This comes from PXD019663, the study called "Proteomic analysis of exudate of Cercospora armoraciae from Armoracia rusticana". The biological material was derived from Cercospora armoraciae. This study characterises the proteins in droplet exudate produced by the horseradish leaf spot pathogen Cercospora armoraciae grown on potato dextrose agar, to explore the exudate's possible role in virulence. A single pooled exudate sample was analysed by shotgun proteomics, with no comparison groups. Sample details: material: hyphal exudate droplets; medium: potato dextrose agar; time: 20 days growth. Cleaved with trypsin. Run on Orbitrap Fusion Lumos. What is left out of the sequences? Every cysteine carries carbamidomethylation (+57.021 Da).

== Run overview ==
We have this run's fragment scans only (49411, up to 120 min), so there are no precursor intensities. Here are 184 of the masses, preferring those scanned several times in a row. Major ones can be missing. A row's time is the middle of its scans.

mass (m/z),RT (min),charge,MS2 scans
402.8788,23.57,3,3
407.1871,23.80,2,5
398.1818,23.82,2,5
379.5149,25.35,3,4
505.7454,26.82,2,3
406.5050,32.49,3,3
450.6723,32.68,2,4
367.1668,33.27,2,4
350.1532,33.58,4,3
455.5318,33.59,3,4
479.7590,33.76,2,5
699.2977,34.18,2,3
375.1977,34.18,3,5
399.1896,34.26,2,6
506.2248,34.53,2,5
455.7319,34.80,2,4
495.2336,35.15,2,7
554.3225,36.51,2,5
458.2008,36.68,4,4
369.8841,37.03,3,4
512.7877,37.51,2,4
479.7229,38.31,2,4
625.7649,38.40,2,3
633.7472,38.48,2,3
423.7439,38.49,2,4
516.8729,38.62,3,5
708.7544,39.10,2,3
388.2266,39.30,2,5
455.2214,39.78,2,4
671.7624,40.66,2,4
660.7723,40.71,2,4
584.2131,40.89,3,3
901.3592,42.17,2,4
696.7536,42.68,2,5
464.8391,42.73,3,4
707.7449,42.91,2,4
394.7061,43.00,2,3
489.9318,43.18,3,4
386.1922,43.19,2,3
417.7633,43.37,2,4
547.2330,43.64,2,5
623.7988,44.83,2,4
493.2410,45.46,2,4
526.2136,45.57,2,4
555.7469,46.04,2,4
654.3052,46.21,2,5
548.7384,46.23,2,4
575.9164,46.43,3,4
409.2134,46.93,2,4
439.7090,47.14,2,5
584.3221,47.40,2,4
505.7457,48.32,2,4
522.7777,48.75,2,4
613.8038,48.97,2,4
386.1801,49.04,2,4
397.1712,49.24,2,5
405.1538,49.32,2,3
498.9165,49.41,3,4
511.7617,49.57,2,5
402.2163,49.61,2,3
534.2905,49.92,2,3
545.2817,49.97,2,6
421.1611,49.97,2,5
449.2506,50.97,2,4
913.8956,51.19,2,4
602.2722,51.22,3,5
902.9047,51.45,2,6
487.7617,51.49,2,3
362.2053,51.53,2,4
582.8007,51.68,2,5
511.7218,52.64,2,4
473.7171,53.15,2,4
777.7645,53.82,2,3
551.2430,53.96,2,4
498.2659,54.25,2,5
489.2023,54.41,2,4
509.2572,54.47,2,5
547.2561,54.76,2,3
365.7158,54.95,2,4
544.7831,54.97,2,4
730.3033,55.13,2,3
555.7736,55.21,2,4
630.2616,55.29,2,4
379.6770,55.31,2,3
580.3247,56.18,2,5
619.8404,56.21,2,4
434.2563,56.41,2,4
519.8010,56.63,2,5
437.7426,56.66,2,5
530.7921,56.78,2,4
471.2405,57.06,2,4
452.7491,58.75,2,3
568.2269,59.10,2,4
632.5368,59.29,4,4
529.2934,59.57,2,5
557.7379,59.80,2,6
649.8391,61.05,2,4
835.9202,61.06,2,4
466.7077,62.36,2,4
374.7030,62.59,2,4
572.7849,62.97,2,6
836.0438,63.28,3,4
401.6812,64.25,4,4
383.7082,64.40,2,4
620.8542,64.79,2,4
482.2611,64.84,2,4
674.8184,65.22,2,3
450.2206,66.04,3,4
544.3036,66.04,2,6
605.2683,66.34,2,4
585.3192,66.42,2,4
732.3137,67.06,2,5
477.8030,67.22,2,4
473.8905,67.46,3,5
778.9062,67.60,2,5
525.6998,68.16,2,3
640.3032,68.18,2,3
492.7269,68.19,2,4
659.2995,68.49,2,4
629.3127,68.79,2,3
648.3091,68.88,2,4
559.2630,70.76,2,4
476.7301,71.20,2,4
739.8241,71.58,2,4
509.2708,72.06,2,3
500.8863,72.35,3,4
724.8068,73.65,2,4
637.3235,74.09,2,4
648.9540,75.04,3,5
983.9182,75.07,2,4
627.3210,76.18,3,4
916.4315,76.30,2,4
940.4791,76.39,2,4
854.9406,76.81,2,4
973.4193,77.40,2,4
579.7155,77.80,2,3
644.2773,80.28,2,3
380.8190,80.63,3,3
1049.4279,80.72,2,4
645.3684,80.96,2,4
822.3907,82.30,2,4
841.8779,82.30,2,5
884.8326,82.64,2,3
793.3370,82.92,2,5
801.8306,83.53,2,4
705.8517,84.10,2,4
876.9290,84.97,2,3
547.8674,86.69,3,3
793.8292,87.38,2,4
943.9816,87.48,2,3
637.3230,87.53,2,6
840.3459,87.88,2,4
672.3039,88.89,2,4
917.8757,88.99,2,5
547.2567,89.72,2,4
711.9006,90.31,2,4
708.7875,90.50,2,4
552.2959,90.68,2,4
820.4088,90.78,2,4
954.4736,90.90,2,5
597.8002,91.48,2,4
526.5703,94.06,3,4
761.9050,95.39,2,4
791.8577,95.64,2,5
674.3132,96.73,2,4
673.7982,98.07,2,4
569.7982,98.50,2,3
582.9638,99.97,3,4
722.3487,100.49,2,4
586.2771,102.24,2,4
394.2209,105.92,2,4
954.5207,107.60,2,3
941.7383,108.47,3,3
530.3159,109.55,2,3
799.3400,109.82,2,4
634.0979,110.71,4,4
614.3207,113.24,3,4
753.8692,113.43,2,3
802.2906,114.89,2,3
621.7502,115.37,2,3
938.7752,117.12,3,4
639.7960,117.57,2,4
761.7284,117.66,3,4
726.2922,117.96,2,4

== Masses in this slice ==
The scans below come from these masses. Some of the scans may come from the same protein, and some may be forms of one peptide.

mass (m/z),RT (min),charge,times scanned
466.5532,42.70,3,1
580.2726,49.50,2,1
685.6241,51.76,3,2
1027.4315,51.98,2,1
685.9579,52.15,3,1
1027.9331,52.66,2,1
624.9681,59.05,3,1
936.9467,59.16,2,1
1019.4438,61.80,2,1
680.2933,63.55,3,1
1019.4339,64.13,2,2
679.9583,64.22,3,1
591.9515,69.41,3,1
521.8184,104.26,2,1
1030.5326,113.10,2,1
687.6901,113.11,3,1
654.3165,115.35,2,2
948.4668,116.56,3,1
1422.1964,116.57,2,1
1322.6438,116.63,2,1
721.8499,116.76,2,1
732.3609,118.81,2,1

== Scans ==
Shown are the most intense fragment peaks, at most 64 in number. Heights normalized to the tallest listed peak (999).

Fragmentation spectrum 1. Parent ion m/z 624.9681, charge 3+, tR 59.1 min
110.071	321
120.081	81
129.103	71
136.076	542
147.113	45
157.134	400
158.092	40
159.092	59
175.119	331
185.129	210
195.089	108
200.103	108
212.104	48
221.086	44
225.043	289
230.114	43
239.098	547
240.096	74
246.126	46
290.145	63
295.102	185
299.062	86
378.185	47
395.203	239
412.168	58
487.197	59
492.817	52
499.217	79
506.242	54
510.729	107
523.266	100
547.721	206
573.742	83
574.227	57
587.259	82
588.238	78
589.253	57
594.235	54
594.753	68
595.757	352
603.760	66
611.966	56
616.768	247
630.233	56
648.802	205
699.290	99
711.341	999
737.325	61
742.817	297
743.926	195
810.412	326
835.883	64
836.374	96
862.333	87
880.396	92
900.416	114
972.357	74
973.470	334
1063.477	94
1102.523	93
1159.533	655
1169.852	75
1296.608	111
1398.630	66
Labelled peaks:
175.119	y1 +R
395.203	y3 +GY
523.266	y4 +Q
711.341	y6 +ST
810.412	y7 +V
973.470	y8 +Y
1102.523	y9 +E
1159.533	y10 +G
1296.608	y11 +H
648.802	y11++
880.396	y15++
185.129	b2 +IA
900.416	b8
1063.477	b9 +Y
158.092	y1-NH3
378.185	y3-NH3
506.242	y4-NH3
835.883	y14-H2O++
836.374	y14-NH3++
157.134	a2
195.089	int HG
200.103	int AQ
212.104	int TQ-H2O
230.114	int TQ
110.071	imm H
136.076	imm Y
Proposed peptide: IAQYTHGEYVSTQGYR
Match confidence: secure, 99%
Source protein: Ecp2 effector protein-like domain-containing protein (CKM354_001213000, A0A9P3CZG7, Cercospora kikuchii)

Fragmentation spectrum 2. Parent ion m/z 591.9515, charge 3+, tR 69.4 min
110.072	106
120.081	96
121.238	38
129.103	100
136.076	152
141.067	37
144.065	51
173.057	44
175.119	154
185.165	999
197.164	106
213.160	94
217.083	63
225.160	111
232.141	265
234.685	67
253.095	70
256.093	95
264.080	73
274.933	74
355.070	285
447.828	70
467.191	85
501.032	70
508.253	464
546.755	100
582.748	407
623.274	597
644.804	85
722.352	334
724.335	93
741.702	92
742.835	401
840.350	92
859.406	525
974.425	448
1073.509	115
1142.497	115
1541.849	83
Labelled peaks:
175.119	y1 +R
232.141	y2 +G
508.253	y4 +FE
623.274	y5 +D
722.352	y6 +V
859.406	y7 +H
974.425	y8 +D
1073.509	y9 +V
644.804	y11++ +TN
213.160	b2 +VI
185.165	a2
217.083	int DT
253.095	int DH
467.191	int DHVD
110.072	imm H
120.081	imm F
Proposed peptide: VIDTGTNVDHVDFEGR
Match confidence: secure, 99%
Source protein: Uncharacterized protein (CKM354_000892900, A0A9P3CNB8, Cercospora kikuchii)

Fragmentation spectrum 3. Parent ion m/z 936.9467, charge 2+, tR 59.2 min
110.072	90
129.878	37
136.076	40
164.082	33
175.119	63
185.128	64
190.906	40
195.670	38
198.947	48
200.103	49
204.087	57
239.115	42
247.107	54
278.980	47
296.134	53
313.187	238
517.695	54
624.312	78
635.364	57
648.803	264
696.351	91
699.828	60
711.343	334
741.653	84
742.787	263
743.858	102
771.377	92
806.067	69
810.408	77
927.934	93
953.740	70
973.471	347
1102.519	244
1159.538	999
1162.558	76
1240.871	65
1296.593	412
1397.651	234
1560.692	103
Same neutral mass as scan 1, at another charge and at about the same time. Recurring here: scan 1's y1, y6, y7, y8, y9, y10, y11 and y11++.
Labelled peaks:
175.119	y1 +R
624.312	y5
711.343	y6 +S
810.408	y7 +V
973.471	y8 +Y
1102.519	y9 +E
1159.538	y10 +G
1296.593	y11 +H
648.803	y11++
1397.651	y12 +T
1560.692	y13 +Y
185.128	b2 +IA
313.187	b3 +Q
771.377	b7
1162.558	b10 +EYV
696.351	b6-H2O
927.934	prec-H2O++
200.103	int AQ
239.115	int TH
296.134	int THG
110.072	imm H
136.076	imm Y
Proposed peptide: IAQYTHGEYVSTQGYR
Match confidence: secure, 99%
Source protein: Ecp2 effector protein-like domain-containing protein (CKM354_001213000, A0A9P3CZG7, Cercospora kikuchii)

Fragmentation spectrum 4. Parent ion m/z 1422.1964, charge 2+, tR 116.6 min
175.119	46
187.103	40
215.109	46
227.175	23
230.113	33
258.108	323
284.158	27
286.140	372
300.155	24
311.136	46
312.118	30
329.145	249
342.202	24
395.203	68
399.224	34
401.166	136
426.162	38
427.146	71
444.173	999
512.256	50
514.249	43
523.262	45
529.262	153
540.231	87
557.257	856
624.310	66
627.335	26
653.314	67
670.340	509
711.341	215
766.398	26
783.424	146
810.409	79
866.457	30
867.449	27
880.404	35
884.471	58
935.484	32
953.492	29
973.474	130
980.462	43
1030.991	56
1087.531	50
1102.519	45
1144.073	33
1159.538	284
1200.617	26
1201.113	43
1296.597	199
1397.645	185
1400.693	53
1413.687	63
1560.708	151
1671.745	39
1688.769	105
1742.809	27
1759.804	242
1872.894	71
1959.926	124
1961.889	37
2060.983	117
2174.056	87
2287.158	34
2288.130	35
Against scan 1, the neutral mass is about 970.50 Da heavier. Shared peaks include that scan's y4, y6, y7, y8, y9, y10, y11 and y15++.
Labelled peaks:
175.119	y1 +R
395.203	y3 +GY
523.262	y4 +Q
624.310	y5 +T
711.341	y6 +S
810.409	y7 +V
973.474	y8 +Y
1102.519	y9 +E
1159.538	y10 +G
1296.597	y11 +H
1397.645	y12 +T
1560.708	y13 +Y
1688.769	y14 +Q
1759.804	y15 +A
880.404	y15++
1872.894	y16 +I
1959.926	y17 +S
980.462	y17++
2060.983	y18 +T
1030.991	y18++
2174.056	y19 +L
1087.531	y19++
1144.073	y20++ +I
1200.617	y21++ +I
258.108	b2 +[Carbamyl]-DV
329.145	b3 +A
444.173	b4 +D
557.257	b5 +I
670.340	b6 +I
783.424	b7 +L
884.471	b8 +T
1671.745	y14-NH3
311.136	b3-H2O
426.162	b4-H2O
866.457	b8-H2O
953.492	b9-H2O
230.113	a2
529.262	a5
1413.687	prec-NH3++
227.175	int II
286.140	int VAD
300.155	int ADI
342.202	int DII
399.224	int VADI
1201.113	y21++ isotope
Proposed peptide: [Carbamyl]-DVADIILTSIAQYTHGEYVSTQGYR
Match confidence: probable, 85%
Source protein: Ecp2 effector protein-like domain-containing protein (CKM354_001213000, A0A9P3CZG7, Cercospora kikuchii)

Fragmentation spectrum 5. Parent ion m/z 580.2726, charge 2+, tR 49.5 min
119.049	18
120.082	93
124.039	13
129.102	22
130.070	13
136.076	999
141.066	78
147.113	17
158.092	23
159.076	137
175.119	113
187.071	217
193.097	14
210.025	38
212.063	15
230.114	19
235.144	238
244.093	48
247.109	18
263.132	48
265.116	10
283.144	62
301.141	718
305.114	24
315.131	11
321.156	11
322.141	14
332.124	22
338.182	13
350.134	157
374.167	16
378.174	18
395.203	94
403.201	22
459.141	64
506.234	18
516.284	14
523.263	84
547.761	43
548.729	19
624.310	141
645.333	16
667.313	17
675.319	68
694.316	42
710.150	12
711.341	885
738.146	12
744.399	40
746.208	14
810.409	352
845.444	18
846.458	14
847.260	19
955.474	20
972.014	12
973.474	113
Relative to scan 3, the neutral mass is about 713.35 Da lighter. Recurring here: scan 3's y1, y5, y6, y7 and y8.
Labelled peaks:
175.119	y1 +R
338.182	y2 +Y
395.203	y3 +G
523.263	y4 +Q
624.310	y5 +T
711.341	y6 +S
810.409	y7 +V
973.474	y8 +Y
187.071	b2 +GE
350.134	b3 +Y
158.092	y1-NH3
321.156	y2-NH3
378.174	y3-NH3
506.234	y4-NH3
694.316	y6-NH3
332.124	b3-H2O
159.076	a2
322.141	a3
230.114	int TQ
374.167	int STQG
136.076	imm Y
Proposed peptide: GEYVSTQGYR
Match confidence: secure, 99%
Source protein: Ecp2 effector protein-like domain-containing protein (CKM354_001213000, A0A9P3CZG7, Cercospora kikuchii)

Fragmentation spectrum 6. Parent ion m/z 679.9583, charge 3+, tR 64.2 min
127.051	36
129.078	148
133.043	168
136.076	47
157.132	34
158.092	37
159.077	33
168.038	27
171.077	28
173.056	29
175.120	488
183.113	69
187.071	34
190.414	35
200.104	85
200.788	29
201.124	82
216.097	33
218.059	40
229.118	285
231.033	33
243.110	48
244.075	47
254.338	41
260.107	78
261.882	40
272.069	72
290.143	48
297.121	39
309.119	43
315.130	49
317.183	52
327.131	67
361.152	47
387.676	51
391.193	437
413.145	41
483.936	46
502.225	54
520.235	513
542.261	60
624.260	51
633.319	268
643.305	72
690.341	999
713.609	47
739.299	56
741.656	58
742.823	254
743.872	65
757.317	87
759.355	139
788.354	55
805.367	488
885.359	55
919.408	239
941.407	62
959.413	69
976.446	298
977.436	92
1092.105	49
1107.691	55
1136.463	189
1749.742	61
Labelled peaks:
175.120	y1 +R
290.143	y2 +D
391.193	y3 +T
520.235	y4 +E
633.319	y5 +L
690.341	y6 +G
805.367	y7 +N[Deamidated]
919.408	y8 +N
1136.463	y10 +CG
229.118	b2 +LD
542.261	b5 +AQN
643.305	b6 +T
158.092	y1-NH3
502.225	y4-H2O
959.413	y9-NH3
757.317	b7-NH3
201.124	a2
159.077	int DA-CO
173.056	int N[Deamidated]G
187.071	int DA
200.104	int AQ
216.097	int NT
218.059	int CG
243.110	int QN
260.107	int MQ
315.130	int DAQ
361.152	int TMQ
133.043	imm C(cam)
Proposed peptide: LDAQNTMQCGNN[Deamidated]GLETDR
Match confidence: secure, 99%
Source protein: Ecp2 effector protein-like domain-containing protein (CKM354_001213000, A0A9P3CZG7, Cercospora kikuchii)

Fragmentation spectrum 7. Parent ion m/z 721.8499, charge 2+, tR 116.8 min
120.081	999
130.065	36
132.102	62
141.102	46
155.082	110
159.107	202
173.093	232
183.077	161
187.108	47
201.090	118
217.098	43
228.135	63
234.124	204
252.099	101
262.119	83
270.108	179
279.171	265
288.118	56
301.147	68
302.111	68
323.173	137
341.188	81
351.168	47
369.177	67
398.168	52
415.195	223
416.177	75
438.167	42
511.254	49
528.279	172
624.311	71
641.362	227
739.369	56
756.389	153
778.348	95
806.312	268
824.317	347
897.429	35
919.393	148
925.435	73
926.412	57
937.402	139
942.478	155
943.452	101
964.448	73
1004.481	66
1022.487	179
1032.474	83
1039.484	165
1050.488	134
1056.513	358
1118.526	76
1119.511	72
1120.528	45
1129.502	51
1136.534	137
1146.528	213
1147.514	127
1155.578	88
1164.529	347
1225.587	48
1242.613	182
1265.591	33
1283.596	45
Labelled peaks:
132.102	y1 +L
279.171	y2 +F
756.389	y6
942.478	y7 +W
1056.513	y8 +N
1155.578	y9 +V
1242.613	y10 +S
201.090	b2 +EA
288.118	b3 +S
824.317	b7
937.402	b8 +I
1050.488	b9 +L
1164.529	b10 +N
739.369	y6-NH3
925.435	y7-NH3
1039.484	y8-NH3
1225.587	y10-NH3
183.077	b2-H2O
270.108	b3-H2O
369.177	b4-H2O
806.312	b7-H2O
919.393	b8-H2O
1032.474	b9-H2O
1146.528	b10-H2O
1147.514	b10-NH3
173.093	a2
1022.487	a9
1136.534	a10
187.108	int SV
228.135	int LN
234.124	int NF-CO
262.119	int NF
120.081	imm F
Proposed peptide: EASVNWDILNFL, carrying a sodium ion in place of a proton (+21.982 Da) at an undetermined site
Match confidence: probable, 90%
Source protein: Ecp2 effector protein-like domain-containing protein (CKM354_001213000, A0A9P3CZG7, Cercospora kikuchii)

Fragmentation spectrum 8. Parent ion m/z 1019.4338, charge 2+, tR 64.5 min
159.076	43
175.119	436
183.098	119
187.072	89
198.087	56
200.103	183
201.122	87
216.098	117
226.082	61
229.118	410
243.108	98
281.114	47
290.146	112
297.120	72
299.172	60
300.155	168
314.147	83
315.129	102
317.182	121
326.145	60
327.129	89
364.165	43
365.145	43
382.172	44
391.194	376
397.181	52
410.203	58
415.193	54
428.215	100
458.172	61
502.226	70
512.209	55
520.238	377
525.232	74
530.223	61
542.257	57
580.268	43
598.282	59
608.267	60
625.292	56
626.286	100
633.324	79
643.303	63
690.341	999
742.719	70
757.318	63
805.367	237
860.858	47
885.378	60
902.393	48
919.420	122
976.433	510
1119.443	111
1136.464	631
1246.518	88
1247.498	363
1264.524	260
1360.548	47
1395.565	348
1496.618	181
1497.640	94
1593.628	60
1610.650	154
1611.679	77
Same neutral mass as scan 6, at another charge and at about the same time. Shared peaks include that scan's y2, y3, y4, y5, y6, y7, y8 and y10.
Labelled peaks:
175.119	y1 +R
290.146	y2 +D
391.194	y3 +T
520.238	y4 +E
633.324	y5 +L
690.341	y6 +G
805.367	y7 +N[Deamidated]
919.420	y8 +N
976.433	y9 +G
1136.464	y10 +C
1264.524	y11 +Q
1395.565	y12 +M
1496.618	y13 +T
1610.650	y14 +N
229.118	b2 +LD
300.155	b3 +A
428.215	b4 +Q
542.257	b5 +N
643.303	b6 +T
502.226	y4-H2O
1246.518	y11-H2O
1247.498	y11-NH3
1593.628	y14-NH3
860.858	y15-H2O++
410.203	b4-H2O
525.232	b5-NH3
625.292	b6-H2O
757.318	b7-NH3
885.378	b8-NH3
201.122	a2
159.076	int DA-CO
187.072	int DA
198.087	int NT-H2O
200.103	int AQ
216.098	int NT
243.108	int QN
314.147	int AQN
315.129	int DAQ
415.193	int AQNT
Proposed peptide: LDAQNTMQCGNN[Deamidated]GLETDR
Match confidence: secure, 99%
Source protein: Ecp2 effector protein-like domain-containing protein (CKM354_001213000, A0A9P3CZG7, Cercospora kikuchii)

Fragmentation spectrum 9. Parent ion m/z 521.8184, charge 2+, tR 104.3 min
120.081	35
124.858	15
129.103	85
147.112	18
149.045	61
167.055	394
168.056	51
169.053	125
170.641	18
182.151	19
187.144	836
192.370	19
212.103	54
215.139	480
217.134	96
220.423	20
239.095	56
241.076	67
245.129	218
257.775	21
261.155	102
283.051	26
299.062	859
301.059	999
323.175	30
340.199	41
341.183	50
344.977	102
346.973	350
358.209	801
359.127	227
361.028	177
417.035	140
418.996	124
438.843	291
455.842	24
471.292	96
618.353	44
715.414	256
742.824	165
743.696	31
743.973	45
Labelled peaks:
147.112	y1 +K
261.155	y2 +N
358.209	y3 +P
471.292	y4 +L
715.414	y6 +PF
215.139	b2 +TL
129.103	y1-H2O
340.199	y3-H2O
341.183	y3-NH3
187.144	a2
120.081	imm F
Proposed peptide: TLLPFLPNK
Match confidence: secure, 98%
Source protein: Apoptosis regulator Bcl-2 family BH4 domain-containing protein (CKM354_000424200, A0A9P3FEF9, Cercospora kikuchii)

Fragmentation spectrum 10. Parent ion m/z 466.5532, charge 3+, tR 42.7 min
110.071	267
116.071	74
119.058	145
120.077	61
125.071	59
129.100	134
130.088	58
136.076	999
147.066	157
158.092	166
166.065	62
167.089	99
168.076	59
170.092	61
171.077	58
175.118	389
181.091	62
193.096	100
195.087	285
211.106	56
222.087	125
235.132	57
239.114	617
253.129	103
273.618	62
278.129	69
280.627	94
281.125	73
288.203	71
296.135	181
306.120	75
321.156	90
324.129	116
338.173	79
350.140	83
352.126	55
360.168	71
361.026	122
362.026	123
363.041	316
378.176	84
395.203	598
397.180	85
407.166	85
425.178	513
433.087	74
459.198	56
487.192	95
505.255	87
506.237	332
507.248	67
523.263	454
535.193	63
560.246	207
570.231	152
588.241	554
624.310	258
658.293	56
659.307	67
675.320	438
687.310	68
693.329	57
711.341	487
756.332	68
Compared with scan 5, the neutral mass is about 238.11 Da heavier. Shared peaks include scan 5's y1, y3, y4, y5 and y6. Shifted by that mass: that scan's b2 to 425.178 (b4 here), b3 to 588.241 (b5 here).
Labelled peaks:
175.118	y1 +R
395.203	y3 +GY
523.263	y4 +Q
624.310	y5 +T
711.341	y6 +S
239.114	b2 +TH
296.135	b3 +G
425.178	b4 +E
588.241	b5 +Y
687.310	b6 +V
158.092	y1-NH3
321.156	y2-NH3
378.176	y3-NH3
505.255	y4-H2O
506.237	y4-NH3
693.329	y6-H2O
407.166	b4-H2O
570.231	b5-H2O
756.332	b7-H2O
397.180	a4
560.246	a5
195.087	int HG
306.120	int HGE-H2O
324.129	int HGE
487.192	int HGEY
110.071	imm H
136.076	imm Y
Proposed peptide: THGEYVSTQGYR
Match confidence: secure, 99%
Source protein: Ecp2 effector protein-like domain-containing protein (CKM354_001213000, A0A9P3CZG7, Cercospora kikuchii)

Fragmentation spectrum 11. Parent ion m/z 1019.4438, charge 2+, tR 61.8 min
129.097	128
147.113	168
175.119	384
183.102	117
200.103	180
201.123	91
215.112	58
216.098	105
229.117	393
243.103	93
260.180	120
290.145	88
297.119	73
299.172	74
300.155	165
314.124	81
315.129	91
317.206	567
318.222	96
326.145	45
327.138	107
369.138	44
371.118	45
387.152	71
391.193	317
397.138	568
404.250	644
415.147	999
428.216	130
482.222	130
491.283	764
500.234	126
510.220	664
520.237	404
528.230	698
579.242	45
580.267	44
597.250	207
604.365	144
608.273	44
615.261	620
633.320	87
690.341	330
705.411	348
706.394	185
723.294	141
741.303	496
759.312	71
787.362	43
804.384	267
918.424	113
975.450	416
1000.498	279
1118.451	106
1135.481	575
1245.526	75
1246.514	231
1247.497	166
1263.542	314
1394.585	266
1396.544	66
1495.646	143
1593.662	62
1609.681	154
Labelled peaks:
175.119	y1 +R
290.145	y2 +D
391.193	y3 +T
520.237	y4 +E
633.320	y5 +L
690.341	y6 +G
804.384	y7 +N
918.424	y8 +N
975.450	y9 +G
1135.481	y10 +C
1263.542	y11 +Q
1394.585	y12 +M
1495.646	y13 +T
1609.681	y14 +N
229.117	b2 +LD
300.155	b3 +A
428.216	b4 +Q
787.362	y7-NH3
1118.451	y10-NH3
1245.526	y11-H2O
1246.514	y11-NH3
201.123	a2
315.129	int DAQ
Proposed peptide: LDAQNTMQCGNNGLETDR picked at isotope +1
Match confidence: secure, 99%
Source protein: Ecp2 effector protein-like domain-containing protein (CKM354_001213000, A0A9P3CZG7, Cercospora kikuchii)

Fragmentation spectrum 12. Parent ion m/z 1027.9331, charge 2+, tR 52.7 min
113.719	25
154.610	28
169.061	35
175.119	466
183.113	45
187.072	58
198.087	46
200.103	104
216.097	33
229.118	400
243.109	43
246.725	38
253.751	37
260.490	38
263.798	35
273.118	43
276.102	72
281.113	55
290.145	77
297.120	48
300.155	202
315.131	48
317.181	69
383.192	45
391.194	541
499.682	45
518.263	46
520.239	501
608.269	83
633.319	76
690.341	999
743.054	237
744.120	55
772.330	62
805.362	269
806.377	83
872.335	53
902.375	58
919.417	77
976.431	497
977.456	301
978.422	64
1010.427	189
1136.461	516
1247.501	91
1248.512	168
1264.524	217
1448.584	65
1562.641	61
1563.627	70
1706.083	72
Labelled peaks:
175.119	y1 +R
290.145	y2 +D
391.194	y3 +T
520.239	y4 +E
633.319	y5 +L
690.341	y6 +G
805.362	y7 +N[Deamidated]
919.417	y8 +N
976.431	y9 +G
1136.461	y10 +C
1264.524	y11 +Q
229.118	b2 +LD
300.155	b3 +A
273.118	y2-NH3
902.375	y8-NH3
1247.501	y11-NH3
1562.641	y14-CH4SO
772.330	b7-H2O
187.072	int DA
198.087	int NT-H2O
200.103	int AQ
216.097	int NT
243.109	int QN
276.102	int M[Oxidation]Q
315.131	int DAQ
1248.512	y11-NH3 isotope
Proposed peptide: LDAQNTM[Oxidation]QCGNN[Deamidated]GLETDR picked at isotope +1
Match confidence: probable, 85%
Source protein: Ecp2 effector protein-like domain-containing protein (CKM354_001213000, A0A9P3CZG7, Cercospora kikuchii)

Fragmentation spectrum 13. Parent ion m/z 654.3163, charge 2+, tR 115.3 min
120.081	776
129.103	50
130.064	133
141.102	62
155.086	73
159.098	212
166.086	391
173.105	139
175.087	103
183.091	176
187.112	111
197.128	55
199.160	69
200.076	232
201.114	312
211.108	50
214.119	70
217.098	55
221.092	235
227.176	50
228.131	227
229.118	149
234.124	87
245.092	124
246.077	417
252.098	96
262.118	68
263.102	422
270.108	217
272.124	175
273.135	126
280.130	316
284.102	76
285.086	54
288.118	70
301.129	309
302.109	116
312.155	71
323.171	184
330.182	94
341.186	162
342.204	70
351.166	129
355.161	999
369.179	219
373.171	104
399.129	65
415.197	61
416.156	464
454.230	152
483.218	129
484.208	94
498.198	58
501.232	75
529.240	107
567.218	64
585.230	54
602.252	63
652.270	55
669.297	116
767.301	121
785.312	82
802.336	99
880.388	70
Labelled peaks:
166.086	y1 +F
280.130	y2 +N
288.118	b3 +EAS
501.232	b5 +VN
802.336	b7 +WD
262.118	y2-H2O
263.102	y2-NH3
270.108	b3-H2O
369.179	b4-H2O
483.218	b5-H2O
484.208	b5-NH3
669.297	b6-H2O
785.312	b7-NH3
342.204	int DIL
415.197	int WDI
416.156	int NWD
529.240	int NWDI
120.081	imm F
Proposed peptide: EASVNWDILNF
Match confidence: secure, 99%
Source protein: Ecp2 effector protein-like domain-containing protein (CKM354_001213000, A0A9P3CZG7, Cercospora kikuchii)

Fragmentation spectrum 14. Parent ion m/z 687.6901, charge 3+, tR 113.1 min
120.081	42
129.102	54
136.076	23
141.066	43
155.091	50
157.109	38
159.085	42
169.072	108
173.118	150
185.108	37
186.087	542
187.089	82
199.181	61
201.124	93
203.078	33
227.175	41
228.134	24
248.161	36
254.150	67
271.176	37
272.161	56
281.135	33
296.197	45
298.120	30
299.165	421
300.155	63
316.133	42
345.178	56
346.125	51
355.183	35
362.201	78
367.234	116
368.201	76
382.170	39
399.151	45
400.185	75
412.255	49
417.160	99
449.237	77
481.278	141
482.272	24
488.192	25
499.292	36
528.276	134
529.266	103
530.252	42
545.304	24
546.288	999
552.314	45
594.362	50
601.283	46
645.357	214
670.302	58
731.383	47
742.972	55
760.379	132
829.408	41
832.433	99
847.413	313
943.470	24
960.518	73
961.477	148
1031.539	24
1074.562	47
Labelled peaks:
248.161	y2 +TK
362.201	y3 +N
449.237	y4 +S
546.288	y5 +P
645.357	y6 +V
760.379	y7 +D
847.413	y8 +S
1031.539	y10 +AL
186.087	b2 +AN
412.255	b4 +LL
499.292	b5 +S
129.102	y1-H2O
345.178	y3-NH3
528.276	y5-H2O
529.266	y5-NH3
829.408	y8-H2O
943.470	y9-NH3
481.278	b5-H2O
594.362	b6-H2O
271.176	a3
199.181	int LL-CO
201.124	int LS
227.175	int LL
228.134	int NL
254.150	int SIA-H2O
272.161	int SIA
300.155	int DAL
346.125	int TED
400.185	int PSNT
417.160	int ATED
187.089	b2 isotope
Proposed peptide: ANLLSIATEDALSDVPSNTK picked at isotope +2
Match confidence: secure, 99%
Source protein: Uncharacterized protein (CKM354_000892900, A0A9P3CNB8, Cercospora kikuchii)

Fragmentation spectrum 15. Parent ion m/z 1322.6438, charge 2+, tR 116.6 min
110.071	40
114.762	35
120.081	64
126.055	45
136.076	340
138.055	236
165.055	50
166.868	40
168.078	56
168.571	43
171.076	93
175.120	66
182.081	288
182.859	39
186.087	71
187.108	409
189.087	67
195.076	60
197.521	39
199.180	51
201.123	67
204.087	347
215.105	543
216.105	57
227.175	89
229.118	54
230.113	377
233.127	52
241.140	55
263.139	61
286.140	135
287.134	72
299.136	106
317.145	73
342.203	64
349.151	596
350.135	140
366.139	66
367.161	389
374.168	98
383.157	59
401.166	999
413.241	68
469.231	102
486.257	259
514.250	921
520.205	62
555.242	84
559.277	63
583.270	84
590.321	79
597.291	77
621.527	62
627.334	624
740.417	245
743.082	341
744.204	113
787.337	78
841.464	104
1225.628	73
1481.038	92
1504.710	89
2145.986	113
Labelled peaks:
182.081	y1 +Y
367.161	y3 +QG
555.242	y5 +ST
215.105	b2 +DV
286.140	b3 +A
401.166	b4 +D
514.250	b5 +I
627.334	b6 +I
740.417	b7 +L
841.464	b8 +T
349.151	y3-H2O
350.135	y3-NH3
383.157	b4-H2O
187.108	a2
486.257	a5
171.076	int TS-H2O
186.087	int QG
189.087	int TS
199.180	int II-CO
201.123	int SI
227.175	int II
229.118	int DI
230.113	int TQ
263.139	int YV
287.134	int TQG
299.136	int STQ-H2O
317.145	int STQ
342.203	int DII
374.168	int STQG
413.241	int ADII
110.071	imm H
136.076	imm Y
Proposed peptide: DVADIILTSIAQYTHGEYVSTQGY
Match confidence: probable, 90%
Source protein: Ecp2 effector protein-like domain-containing protein (CKM354_001213000, A0A9P3CZG7, Cercospora kikuchii)

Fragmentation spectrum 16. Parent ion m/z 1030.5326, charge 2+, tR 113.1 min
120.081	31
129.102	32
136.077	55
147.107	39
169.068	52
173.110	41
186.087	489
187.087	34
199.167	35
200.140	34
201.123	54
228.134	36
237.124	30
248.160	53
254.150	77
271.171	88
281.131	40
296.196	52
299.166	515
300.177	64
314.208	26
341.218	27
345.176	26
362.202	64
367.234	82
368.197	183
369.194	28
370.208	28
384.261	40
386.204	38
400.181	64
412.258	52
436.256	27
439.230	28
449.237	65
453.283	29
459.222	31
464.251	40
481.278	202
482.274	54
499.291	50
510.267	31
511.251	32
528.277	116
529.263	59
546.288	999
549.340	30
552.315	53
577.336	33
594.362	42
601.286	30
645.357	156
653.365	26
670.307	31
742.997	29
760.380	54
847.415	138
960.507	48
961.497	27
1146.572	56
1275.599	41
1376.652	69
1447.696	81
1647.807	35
Labelled peaks:
248.160	y2 +TK
362.202	y3 +N
449.237	y4 +S
546.288	y5 +P
645.357	y6 +V
760.380	y7 +D
847.415	y8 +S
960.507	y9 +L
1146.572	y11 +DA
1275.599	y12 +E
1376.652	y13 +T
1447.696	y14 +A
1647.807	y16 +SI
186.087	b2 +AN
299.166	b3 +L
412.258	b4 +L
499.291	b5 +S
129.102	y1-H2O
345.176	y3-NH3
528.277	y5-H2O
529.263	y5-NH3
481.278	b5-H2O
594.362	b6-H2O
271.171	a3
384.261	a4
200.140	int NL-CO
201.123	int LS
228.134	int NL
296.196	int LLS-H2O
314.208	int LLS
341.218	int NLL
400.181	int PSNT
Proposed peptide: ANLLSIATEDALSDVPSNTK picked at isotope +1
Match confidence: secure, 99%
Source protein: Uncharacterized protein (CKM354_000892900, A0A9P3CNB8, Cercospora kikuchii)

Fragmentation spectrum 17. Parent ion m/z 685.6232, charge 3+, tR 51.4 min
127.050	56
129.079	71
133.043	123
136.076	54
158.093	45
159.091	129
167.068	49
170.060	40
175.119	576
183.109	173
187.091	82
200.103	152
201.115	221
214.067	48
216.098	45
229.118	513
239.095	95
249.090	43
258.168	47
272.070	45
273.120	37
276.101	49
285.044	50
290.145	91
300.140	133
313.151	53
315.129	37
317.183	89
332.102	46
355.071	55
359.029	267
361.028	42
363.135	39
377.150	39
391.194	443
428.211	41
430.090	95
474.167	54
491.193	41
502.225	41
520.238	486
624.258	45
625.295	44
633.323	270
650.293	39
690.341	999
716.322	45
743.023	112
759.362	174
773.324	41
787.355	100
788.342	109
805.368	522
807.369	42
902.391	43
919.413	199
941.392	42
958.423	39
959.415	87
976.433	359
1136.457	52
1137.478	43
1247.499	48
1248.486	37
Labelled peaks:
175.119	y1 +R
290.145	y2 +D
391.194	y3 +T
520.238	y4 +E
633.323	y5 +L
690.341	y6 +G
805.368	y7 +N[Deamidated]
919.413	y8 +N
976.433	y9 +G
1136.457	y10 +C
229.118	b2 +LD
428.211	b4 +AQ
158.093	y1-NH3
273.120	y2-NH3
502.225	y4-H2O
787.355	y7-H2O
788.342	y7-NH3
902.391	y8-NH3
958.423	y9-H2O
959.415	y9-NH3
1247.499	y11-NH3
625.295	b6-H2O
200.103	int AQ
216.098	int NT
249.090	int TM[Oxidation]
276.101	int M[Oxidation]Q
315.129	int DAQ
332.102	int CGN
363.135	int NTM[Oxidation]
377.150	int TM[Oxidation]Q
491.193	int QNTM[Oxidation]
133.043	imm C(cam)
Proposed peptide: LDAQNTM[Oxidation]QCGNN[Deamidated]GLETDR picked at isotope +1
Match confidence: probable, 90%
Source protein: Ecp2 effector protein-like domain-containing protein (CKM354_001213000, A0A9P3CZG7, Cercospora kikuchii)

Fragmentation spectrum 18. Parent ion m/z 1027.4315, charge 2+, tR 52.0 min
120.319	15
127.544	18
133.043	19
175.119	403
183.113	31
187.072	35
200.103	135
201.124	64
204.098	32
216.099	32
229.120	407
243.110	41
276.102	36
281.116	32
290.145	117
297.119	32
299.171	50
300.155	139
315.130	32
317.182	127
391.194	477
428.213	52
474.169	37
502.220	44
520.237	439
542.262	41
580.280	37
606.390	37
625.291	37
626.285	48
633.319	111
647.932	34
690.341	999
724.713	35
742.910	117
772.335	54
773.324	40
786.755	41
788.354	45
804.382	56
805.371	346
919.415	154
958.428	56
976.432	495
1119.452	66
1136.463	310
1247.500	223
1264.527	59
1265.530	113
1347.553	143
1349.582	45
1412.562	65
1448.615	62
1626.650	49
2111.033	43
Relative to scan 6, the neutral mass is about 16.00 Da heavier. The peaks in common include that scan's y2, y3, y4, y5, y6, y7, y8 and y10.
Labelled peaks:
175.119	y1 +R
290.145	y2 +D
391.194	y3 +T
520.237	y4 +E
633.319	y5 +L
690.341	y6 +G
805.371	y7 +N[Deamidated]
919.415	y8 +N
976.432	y9 +G
1136.463	y10 +C
1264.527	y11 +Q
1626.650	y14 +NTM[Oxidation]
229.120	b2 +LD
300.155	b3 +A
428.213	b4 +Q
542.262	b5 +N
502.220	y4-H2O
788.354	y7-NH3
958.428	y9-H2O
1119.452	y10-NH3
1247.500	y11-NH3
1347.553	y12-CH4SO
1448.615	y13-CH4SO
625.291	b6-H2O
626.285	b6-NH3
772.335	b7-H2O
773.324	b7-NH3
201.124	a2
187.072	int DA
200.103	int AQ
216.099	int NT
243.110	int QN
276.102	int M[Oxidation]Q
315.130	int DAQ
133.043	imm C(cam)
Proposed peptide: LDAQNTM[Oxidation]QCGNN[Deamidated]GLETDR
Match confidence: secure, 98%
Source protein: Ecp2 effector protein-like domain-containing protein (CKM354_001213000, A0A9P3CZG7, Cercospora kikuchii)

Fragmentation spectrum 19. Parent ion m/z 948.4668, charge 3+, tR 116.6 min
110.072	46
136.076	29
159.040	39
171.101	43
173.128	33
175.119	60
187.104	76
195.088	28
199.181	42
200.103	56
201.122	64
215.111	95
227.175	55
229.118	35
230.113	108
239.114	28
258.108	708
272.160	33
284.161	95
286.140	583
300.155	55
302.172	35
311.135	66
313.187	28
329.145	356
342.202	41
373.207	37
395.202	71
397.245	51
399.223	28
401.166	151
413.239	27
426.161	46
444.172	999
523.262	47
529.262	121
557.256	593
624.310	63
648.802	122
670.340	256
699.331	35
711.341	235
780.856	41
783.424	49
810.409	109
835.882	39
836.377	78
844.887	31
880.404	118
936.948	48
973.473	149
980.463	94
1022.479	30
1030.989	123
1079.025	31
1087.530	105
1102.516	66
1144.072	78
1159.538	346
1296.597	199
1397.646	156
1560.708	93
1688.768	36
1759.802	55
The same neutral mass as scan 4, in a different charge state and at about the same time. Recurring here: that scan's y13, y14, y15, y15++, y17++, y18++, y19++ and y20++.
Labelled peaks:
175.119	y1 +R
395.202	y3 +GY
523.262	y4 +Q
624.310	y5 +T
711.341	y6 +S
810.409	y7 +V
973.473	y8 +Y
1102.516	y9 +E
1159.538	y10 +G
1296.597	y11 +H
648.802	y11++
1397.646	y12 +T
699.331	y12++
1560.708	y13 +Y
780.856	y13++
1688.768	y14 +Q
844.887	y14++
1759.802	y15 +A
880.404	y15++
936.948	y16++ +I
980.463	y17++ +S
1030.989	y18++ +T
1087.530	y19++ +L
1144.072	y20++ +I
159.040	b1 +[Carbamyl]-D
258.108	b2 +V
329.145	b3 +A
444.172	b4 +D
557.256	b5 +I
670.340	b6 +I
783.424	b7 +L
835.882	y14-H2O++
836.377	y14-NH3++
1022.479	y18-NH3++
1079.025	y19-NH3++
311.135	b3-H2O
426.161	b4-H2O
230.113	a2
529.262	a5
173.128	int SI-CO
195.088	int HG
199.181	int II-CO
200.103	int AQ
201.122	int SI
227.175	int II
229.118	int DI
239.114	int TH
272.160	int SIA
284.161	int LTS-H2O
286.140	int VAD
300.155	int ADI
302.172	int LTS
313.187	int IAQ
342.202	int DII
373.207	int TSIA
399.223	int VADI
413.239	int ADII
110.072	imm H
136.076	imm Y
Proposed peptide: [Carbamyl]-DVADIILTSIAQYTHGEYVSTQGYR
Match confidence: probable, 90%
Source protein: Ecp2 effector protein-like domain-containing protein (CKM354_001213000, A0A9P3CZG7, Cercospora kikuchii)

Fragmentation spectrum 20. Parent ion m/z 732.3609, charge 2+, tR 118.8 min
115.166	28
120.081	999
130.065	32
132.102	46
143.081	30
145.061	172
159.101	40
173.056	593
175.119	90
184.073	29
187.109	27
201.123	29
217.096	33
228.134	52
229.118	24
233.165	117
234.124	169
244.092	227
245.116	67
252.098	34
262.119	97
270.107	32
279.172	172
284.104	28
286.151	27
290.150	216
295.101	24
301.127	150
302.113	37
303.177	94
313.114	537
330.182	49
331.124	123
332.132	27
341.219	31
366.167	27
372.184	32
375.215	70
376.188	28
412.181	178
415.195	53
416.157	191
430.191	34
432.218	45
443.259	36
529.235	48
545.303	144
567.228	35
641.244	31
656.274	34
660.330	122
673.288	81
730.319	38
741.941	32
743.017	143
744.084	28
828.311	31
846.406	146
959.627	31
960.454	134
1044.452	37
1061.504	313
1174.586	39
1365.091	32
Labelled peaks:
132.102	y1 +L
279.172	y2 +F
173.056	b1 +[Carbamyl]-E
244.092	b2 +A
331.124	b3 +S
430.191	b4 +V
730.319	b6 +NW
376.188	y3-NH3
313.114	b3-H2O
412.181	b4-H2O
828.311	b7-NH3
145.061	a1
187.109	int SV
201.123	int DI-CO
228.134	int LN
229.118	int DI
234.124	int NF-CO
262.119	int NF
301.127	int NW
302.113	int WD
341.219	int ILN
415.195	int WDI
416.157	int NWD
120.081	imm F
Proposed peptide: [Carbamyl]-EASVNWDILNFL
Match confidence: probable, 90%
Source protein: Ecp2 effector protein-like domain-containing protein (CKM354_001213000, A0A9P3CZG7, Cercospora kikuchii)

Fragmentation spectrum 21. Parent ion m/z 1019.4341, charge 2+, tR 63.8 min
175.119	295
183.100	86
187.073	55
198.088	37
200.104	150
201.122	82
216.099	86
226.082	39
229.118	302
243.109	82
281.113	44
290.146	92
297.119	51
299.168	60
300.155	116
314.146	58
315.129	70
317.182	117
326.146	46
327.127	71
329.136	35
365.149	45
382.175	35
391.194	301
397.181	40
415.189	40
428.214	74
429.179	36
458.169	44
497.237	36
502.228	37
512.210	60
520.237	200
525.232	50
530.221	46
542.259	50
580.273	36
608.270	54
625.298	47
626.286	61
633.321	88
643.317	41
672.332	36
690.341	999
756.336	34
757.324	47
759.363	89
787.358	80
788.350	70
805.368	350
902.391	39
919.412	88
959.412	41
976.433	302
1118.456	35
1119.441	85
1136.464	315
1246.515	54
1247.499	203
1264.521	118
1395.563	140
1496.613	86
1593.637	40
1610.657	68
Same neutral mass as scan 6, at another charge and at about the same time. The peaks in common include that scan's y2, y3, y4, y5, y6, y7, y8 and y10.
Labelled peaks:
175.119	y1 +R
290.146	y2 +D
391.194	y3 +T
520.237	y4 +E
633.321	y5 +L
690.341	y6 +G
805.368	y7 +N[Deamidated]
919.412	y8 +N
976.433	y9 +G
1136.464	y10 +C
1264.521	y11 +Q
1395.563	y12 +M
1496.613	y13 +T
1610.657	y14 +N
229.118	b2 +LD
300.155	b3 +A
428.214	b4 +Q
542.259	b5 +N
502.228	y4-H2O
672.332	y6-H2O
787.358	y7-H2O
788.350	y7-NH3
959.412	y9-NH3
1118.456	y10-H2O
1246.515	y11-H2O
1247.499	y11-NH3
1593.637	y14-NH3
525.232	b5-NH3
625.298	b6-H2O
756.336	b7-H2O
757.324	b7-NH3
201.122	a2
187.073	int DA
198.088	int NT-H2O
200.104	int AQ
216.099	int NT
243.109	int QN
314.146	int AQN
315.129	int DAQ
Proposed peptide: LDAQNTMQCGNN[Deamidated]GLETDR
Match confidence: secure, 98%
Source protein: Ecp2 effector protein-like domain-containing protein (CKM354_001213000, A0A9P3CZG7, Cercospora kikuchii)

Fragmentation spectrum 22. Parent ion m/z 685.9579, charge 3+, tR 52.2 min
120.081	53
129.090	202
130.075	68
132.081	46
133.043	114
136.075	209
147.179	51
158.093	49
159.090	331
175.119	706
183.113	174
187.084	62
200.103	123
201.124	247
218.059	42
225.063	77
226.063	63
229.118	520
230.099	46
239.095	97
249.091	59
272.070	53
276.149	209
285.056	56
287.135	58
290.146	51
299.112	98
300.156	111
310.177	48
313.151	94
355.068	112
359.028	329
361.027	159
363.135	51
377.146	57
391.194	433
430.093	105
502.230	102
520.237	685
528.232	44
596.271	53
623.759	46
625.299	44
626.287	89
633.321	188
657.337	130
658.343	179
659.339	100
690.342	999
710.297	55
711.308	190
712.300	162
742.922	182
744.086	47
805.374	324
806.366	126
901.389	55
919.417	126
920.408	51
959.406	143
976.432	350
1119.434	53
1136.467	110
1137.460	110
Labelled peaks:
175.119	y1 +R
290.146	y2 +D
391.194	y3 +T
520.237	y4 +E
633.321	y5 +L
690.342	y6 +G
805.374	y7 +N[Deamidated]
919.417	y8 +N
976.432	y9 +G
1136.467	y10 +C
229.118	b2 +LD
300.156	b3 +A
158.093	y1-NH3
502.230	y4-H2O
959.406	y9-NH3
1119.434	y10-NH3
623.759	y11-H2O++
625.299	b6-H2O
201.124	a2
200.103	int AQ
218.059	int CG
249.091	int TM[Oxidation]
363.135	int NTM[Oxidation]
133.043	imm C(cam)
Proposed peptide: LDAQNTM[Oxidation]QCGNN[Deamidated]GLETDR picked at isotope +2
Match confidence: probable, 90%
Source protein: Ecp2 effector protein-like domain-containing protein (CKM354_001213000, A0A9P3CZG7, Cercospora kikuchii)

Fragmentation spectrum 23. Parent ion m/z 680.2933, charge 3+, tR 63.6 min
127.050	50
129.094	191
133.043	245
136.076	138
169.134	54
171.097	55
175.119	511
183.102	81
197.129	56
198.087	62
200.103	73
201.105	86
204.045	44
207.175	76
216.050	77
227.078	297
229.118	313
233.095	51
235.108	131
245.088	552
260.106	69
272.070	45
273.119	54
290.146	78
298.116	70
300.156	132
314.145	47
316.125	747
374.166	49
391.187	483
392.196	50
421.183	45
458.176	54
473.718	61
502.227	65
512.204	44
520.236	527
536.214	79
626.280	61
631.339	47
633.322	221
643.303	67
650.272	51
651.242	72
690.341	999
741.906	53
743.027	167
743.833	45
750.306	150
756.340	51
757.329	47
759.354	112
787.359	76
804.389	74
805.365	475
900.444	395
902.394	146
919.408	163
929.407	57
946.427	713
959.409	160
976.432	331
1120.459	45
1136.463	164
Labelled peaks:
175.119	y1 +R
290.146	y2 +D
520.236	y4 +ET
633.322	y5 +L
690.341	y6 +G
805.365	y7 +N[Deamidated]
919.408	y8 +N
976.432	y9 +G
1136.463	y10 +C
229.118	b2 +LD
300.156	b3 +A
643.303	b6 +QNT
902.394	b8 +MQ
273.119	y2-NH3
374.166	y3-NH3
502.227	y4-H2O
787.359	y7-H2O
959.409	y9-NH3
626.280	b6-NH3
756.340	b7-H2O
200.103	int AQ
233.095	int TM
260.106	int MQ
314.145	int AQN
133.043	imm C(cam)
Proposed peptide: LDAQNTMQCGNN[Deamidated]GLETDR picked at isotope +1
Match confidence: probable, 85%
Source protein: Ecp2 effector protein-like domain-containing protein (CKM354_001213000, A0A9P3CZG7, Cercospora kikuchii)

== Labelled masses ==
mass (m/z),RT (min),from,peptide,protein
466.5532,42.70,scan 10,THGEYVSTQGYR,Ecp2 effector protein-like domain-containing protein (A0A9P3CZG7)
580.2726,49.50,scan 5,GEYVSTQGYR,Ecp2 effector protein-like domain-containing protein (A0A9P3CZG7)
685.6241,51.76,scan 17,LDAQNTM[Oxidation]QCGNN[Deamidated]GLETDR picked at isotope +1,Ecp2 effector protein-like domain-containing protein (A0A9P3CZG7)
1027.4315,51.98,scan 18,LDAQNTM[Oxidation]QCGNN[Deamidated]GLETDR,Ecp2 effector protein-like domain-containing protein (A0A9P3CZG7)
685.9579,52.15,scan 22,LDAQNTM[Oxidation]QCGNN[Deamidated]GLETDR picked at isotope +2,Ecp2 effector protein-like domain-containing protein (A0A9P3CZG7)
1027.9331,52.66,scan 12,LDAQNTM[Oxidation]QCGNN[Deamidated]GLETDR picked at isotope +1,Ecp2 effector protein-like domain-containing protein (A0A9P3CZG7)
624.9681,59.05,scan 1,IAQYTHGEYVSTQGYR,Ecp2 effector protein-like domain-containing protein (A0A9P3CZG7)
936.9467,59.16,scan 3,IAQYTHGEYVSTQGYR,Ecp2 effector protein-like domain-containing protein (A0A9P3CZG7)
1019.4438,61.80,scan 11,LDAQNTMQCGNNGLETDR picked at isotope +1,Ecp2 effector protein-like domain-containing protein (A0A9P3CZG7)
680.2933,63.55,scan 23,LDAQNTMQCGNN[Deamidated]GLETDR picked at isotope +1,Ecp2 effector protein-like domain-containing protein (A0A9P3CZG7)
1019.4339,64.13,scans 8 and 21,LDAQNTMQCGNN[Deamidated]GLETDR,Ecp2 effector protein-like domain-containing protein (A0A9P3CZG7)
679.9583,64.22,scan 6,LDAQNTMQCGNN[Deamidated]GLETDR,Ecp2 effector protein-like domain-containing protein (A0A9P3CZG7)
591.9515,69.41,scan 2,VIDTGTNVDHVDFEGR,Uncharacterized protein (A0A9P3CNB8)
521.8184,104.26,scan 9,TLLPFLPNK,Apoptosis regulator Bcl-2 family BH4 domain-containing protein (A0A9P3FEF9)
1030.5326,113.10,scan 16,ANLLSIATEDALSDVPSNTK picked at isotope +1,Uncharacterized protein (A0A9P3CNB8)
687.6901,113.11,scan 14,ANLLSIATEDALSDVPSNTK picked at isotope +2,Uncharacterized protein (A0A9P3CNB8)
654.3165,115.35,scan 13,EASVNWDILNF,Ecp2 effector protein-like domain-containing protein (A0A9P3CZG7)
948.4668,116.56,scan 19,[Carbamyl]-DVADIILTSIAQYTHGEYVSTQGYR,Ecp2 effector protein-like domain-containing protein (A0A9P3CZG7)
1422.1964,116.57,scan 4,[Carbamyl]-DVADIILTSIAQYTHGEYVSTQGYR,Ecp2 effector protein-like domain-containing protein (A0A9P3CZG7)
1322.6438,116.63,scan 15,DVADIILTSIAQYTHGEYVSTQGY,Ecp2 effector protein-like domain-containing protein (A0A9P3CZG7)
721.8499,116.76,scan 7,"EASVNWDILNFL, carrying a sodium ion in place of a proton (+21.982 Da) at an undetermined site",Ecp2 effector protein-like domain-containing protein (A0A9P3CZG7)
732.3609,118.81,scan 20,[Carbamyl]-EASVNWDILNFL,Ecp2 effector protein-like domain-containing protein (A0A9P3CZG7)

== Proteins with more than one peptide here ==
- Scans 1, 3, 4, 5, 6, 7, 8, 10, 11, 12, 13, 15, 17, 18, 19, 20, 21, 22 and 23: 8 peptides of Ecp2 effector protein-like domain-containing protein (CKM354_001213000, A0A9P3CZG7, Cercospora kikuchii). These scans cover residues 112-136 and 140-169 of its 169 residues.
- Scans 2, 14 and 16: 2 peptides of Uncharacterized protein (CKM354_000892900, A0A9P3CNB8, Cercospora kikuchii). These scans cover residues 182-197 and 418-437 of its 500 residues.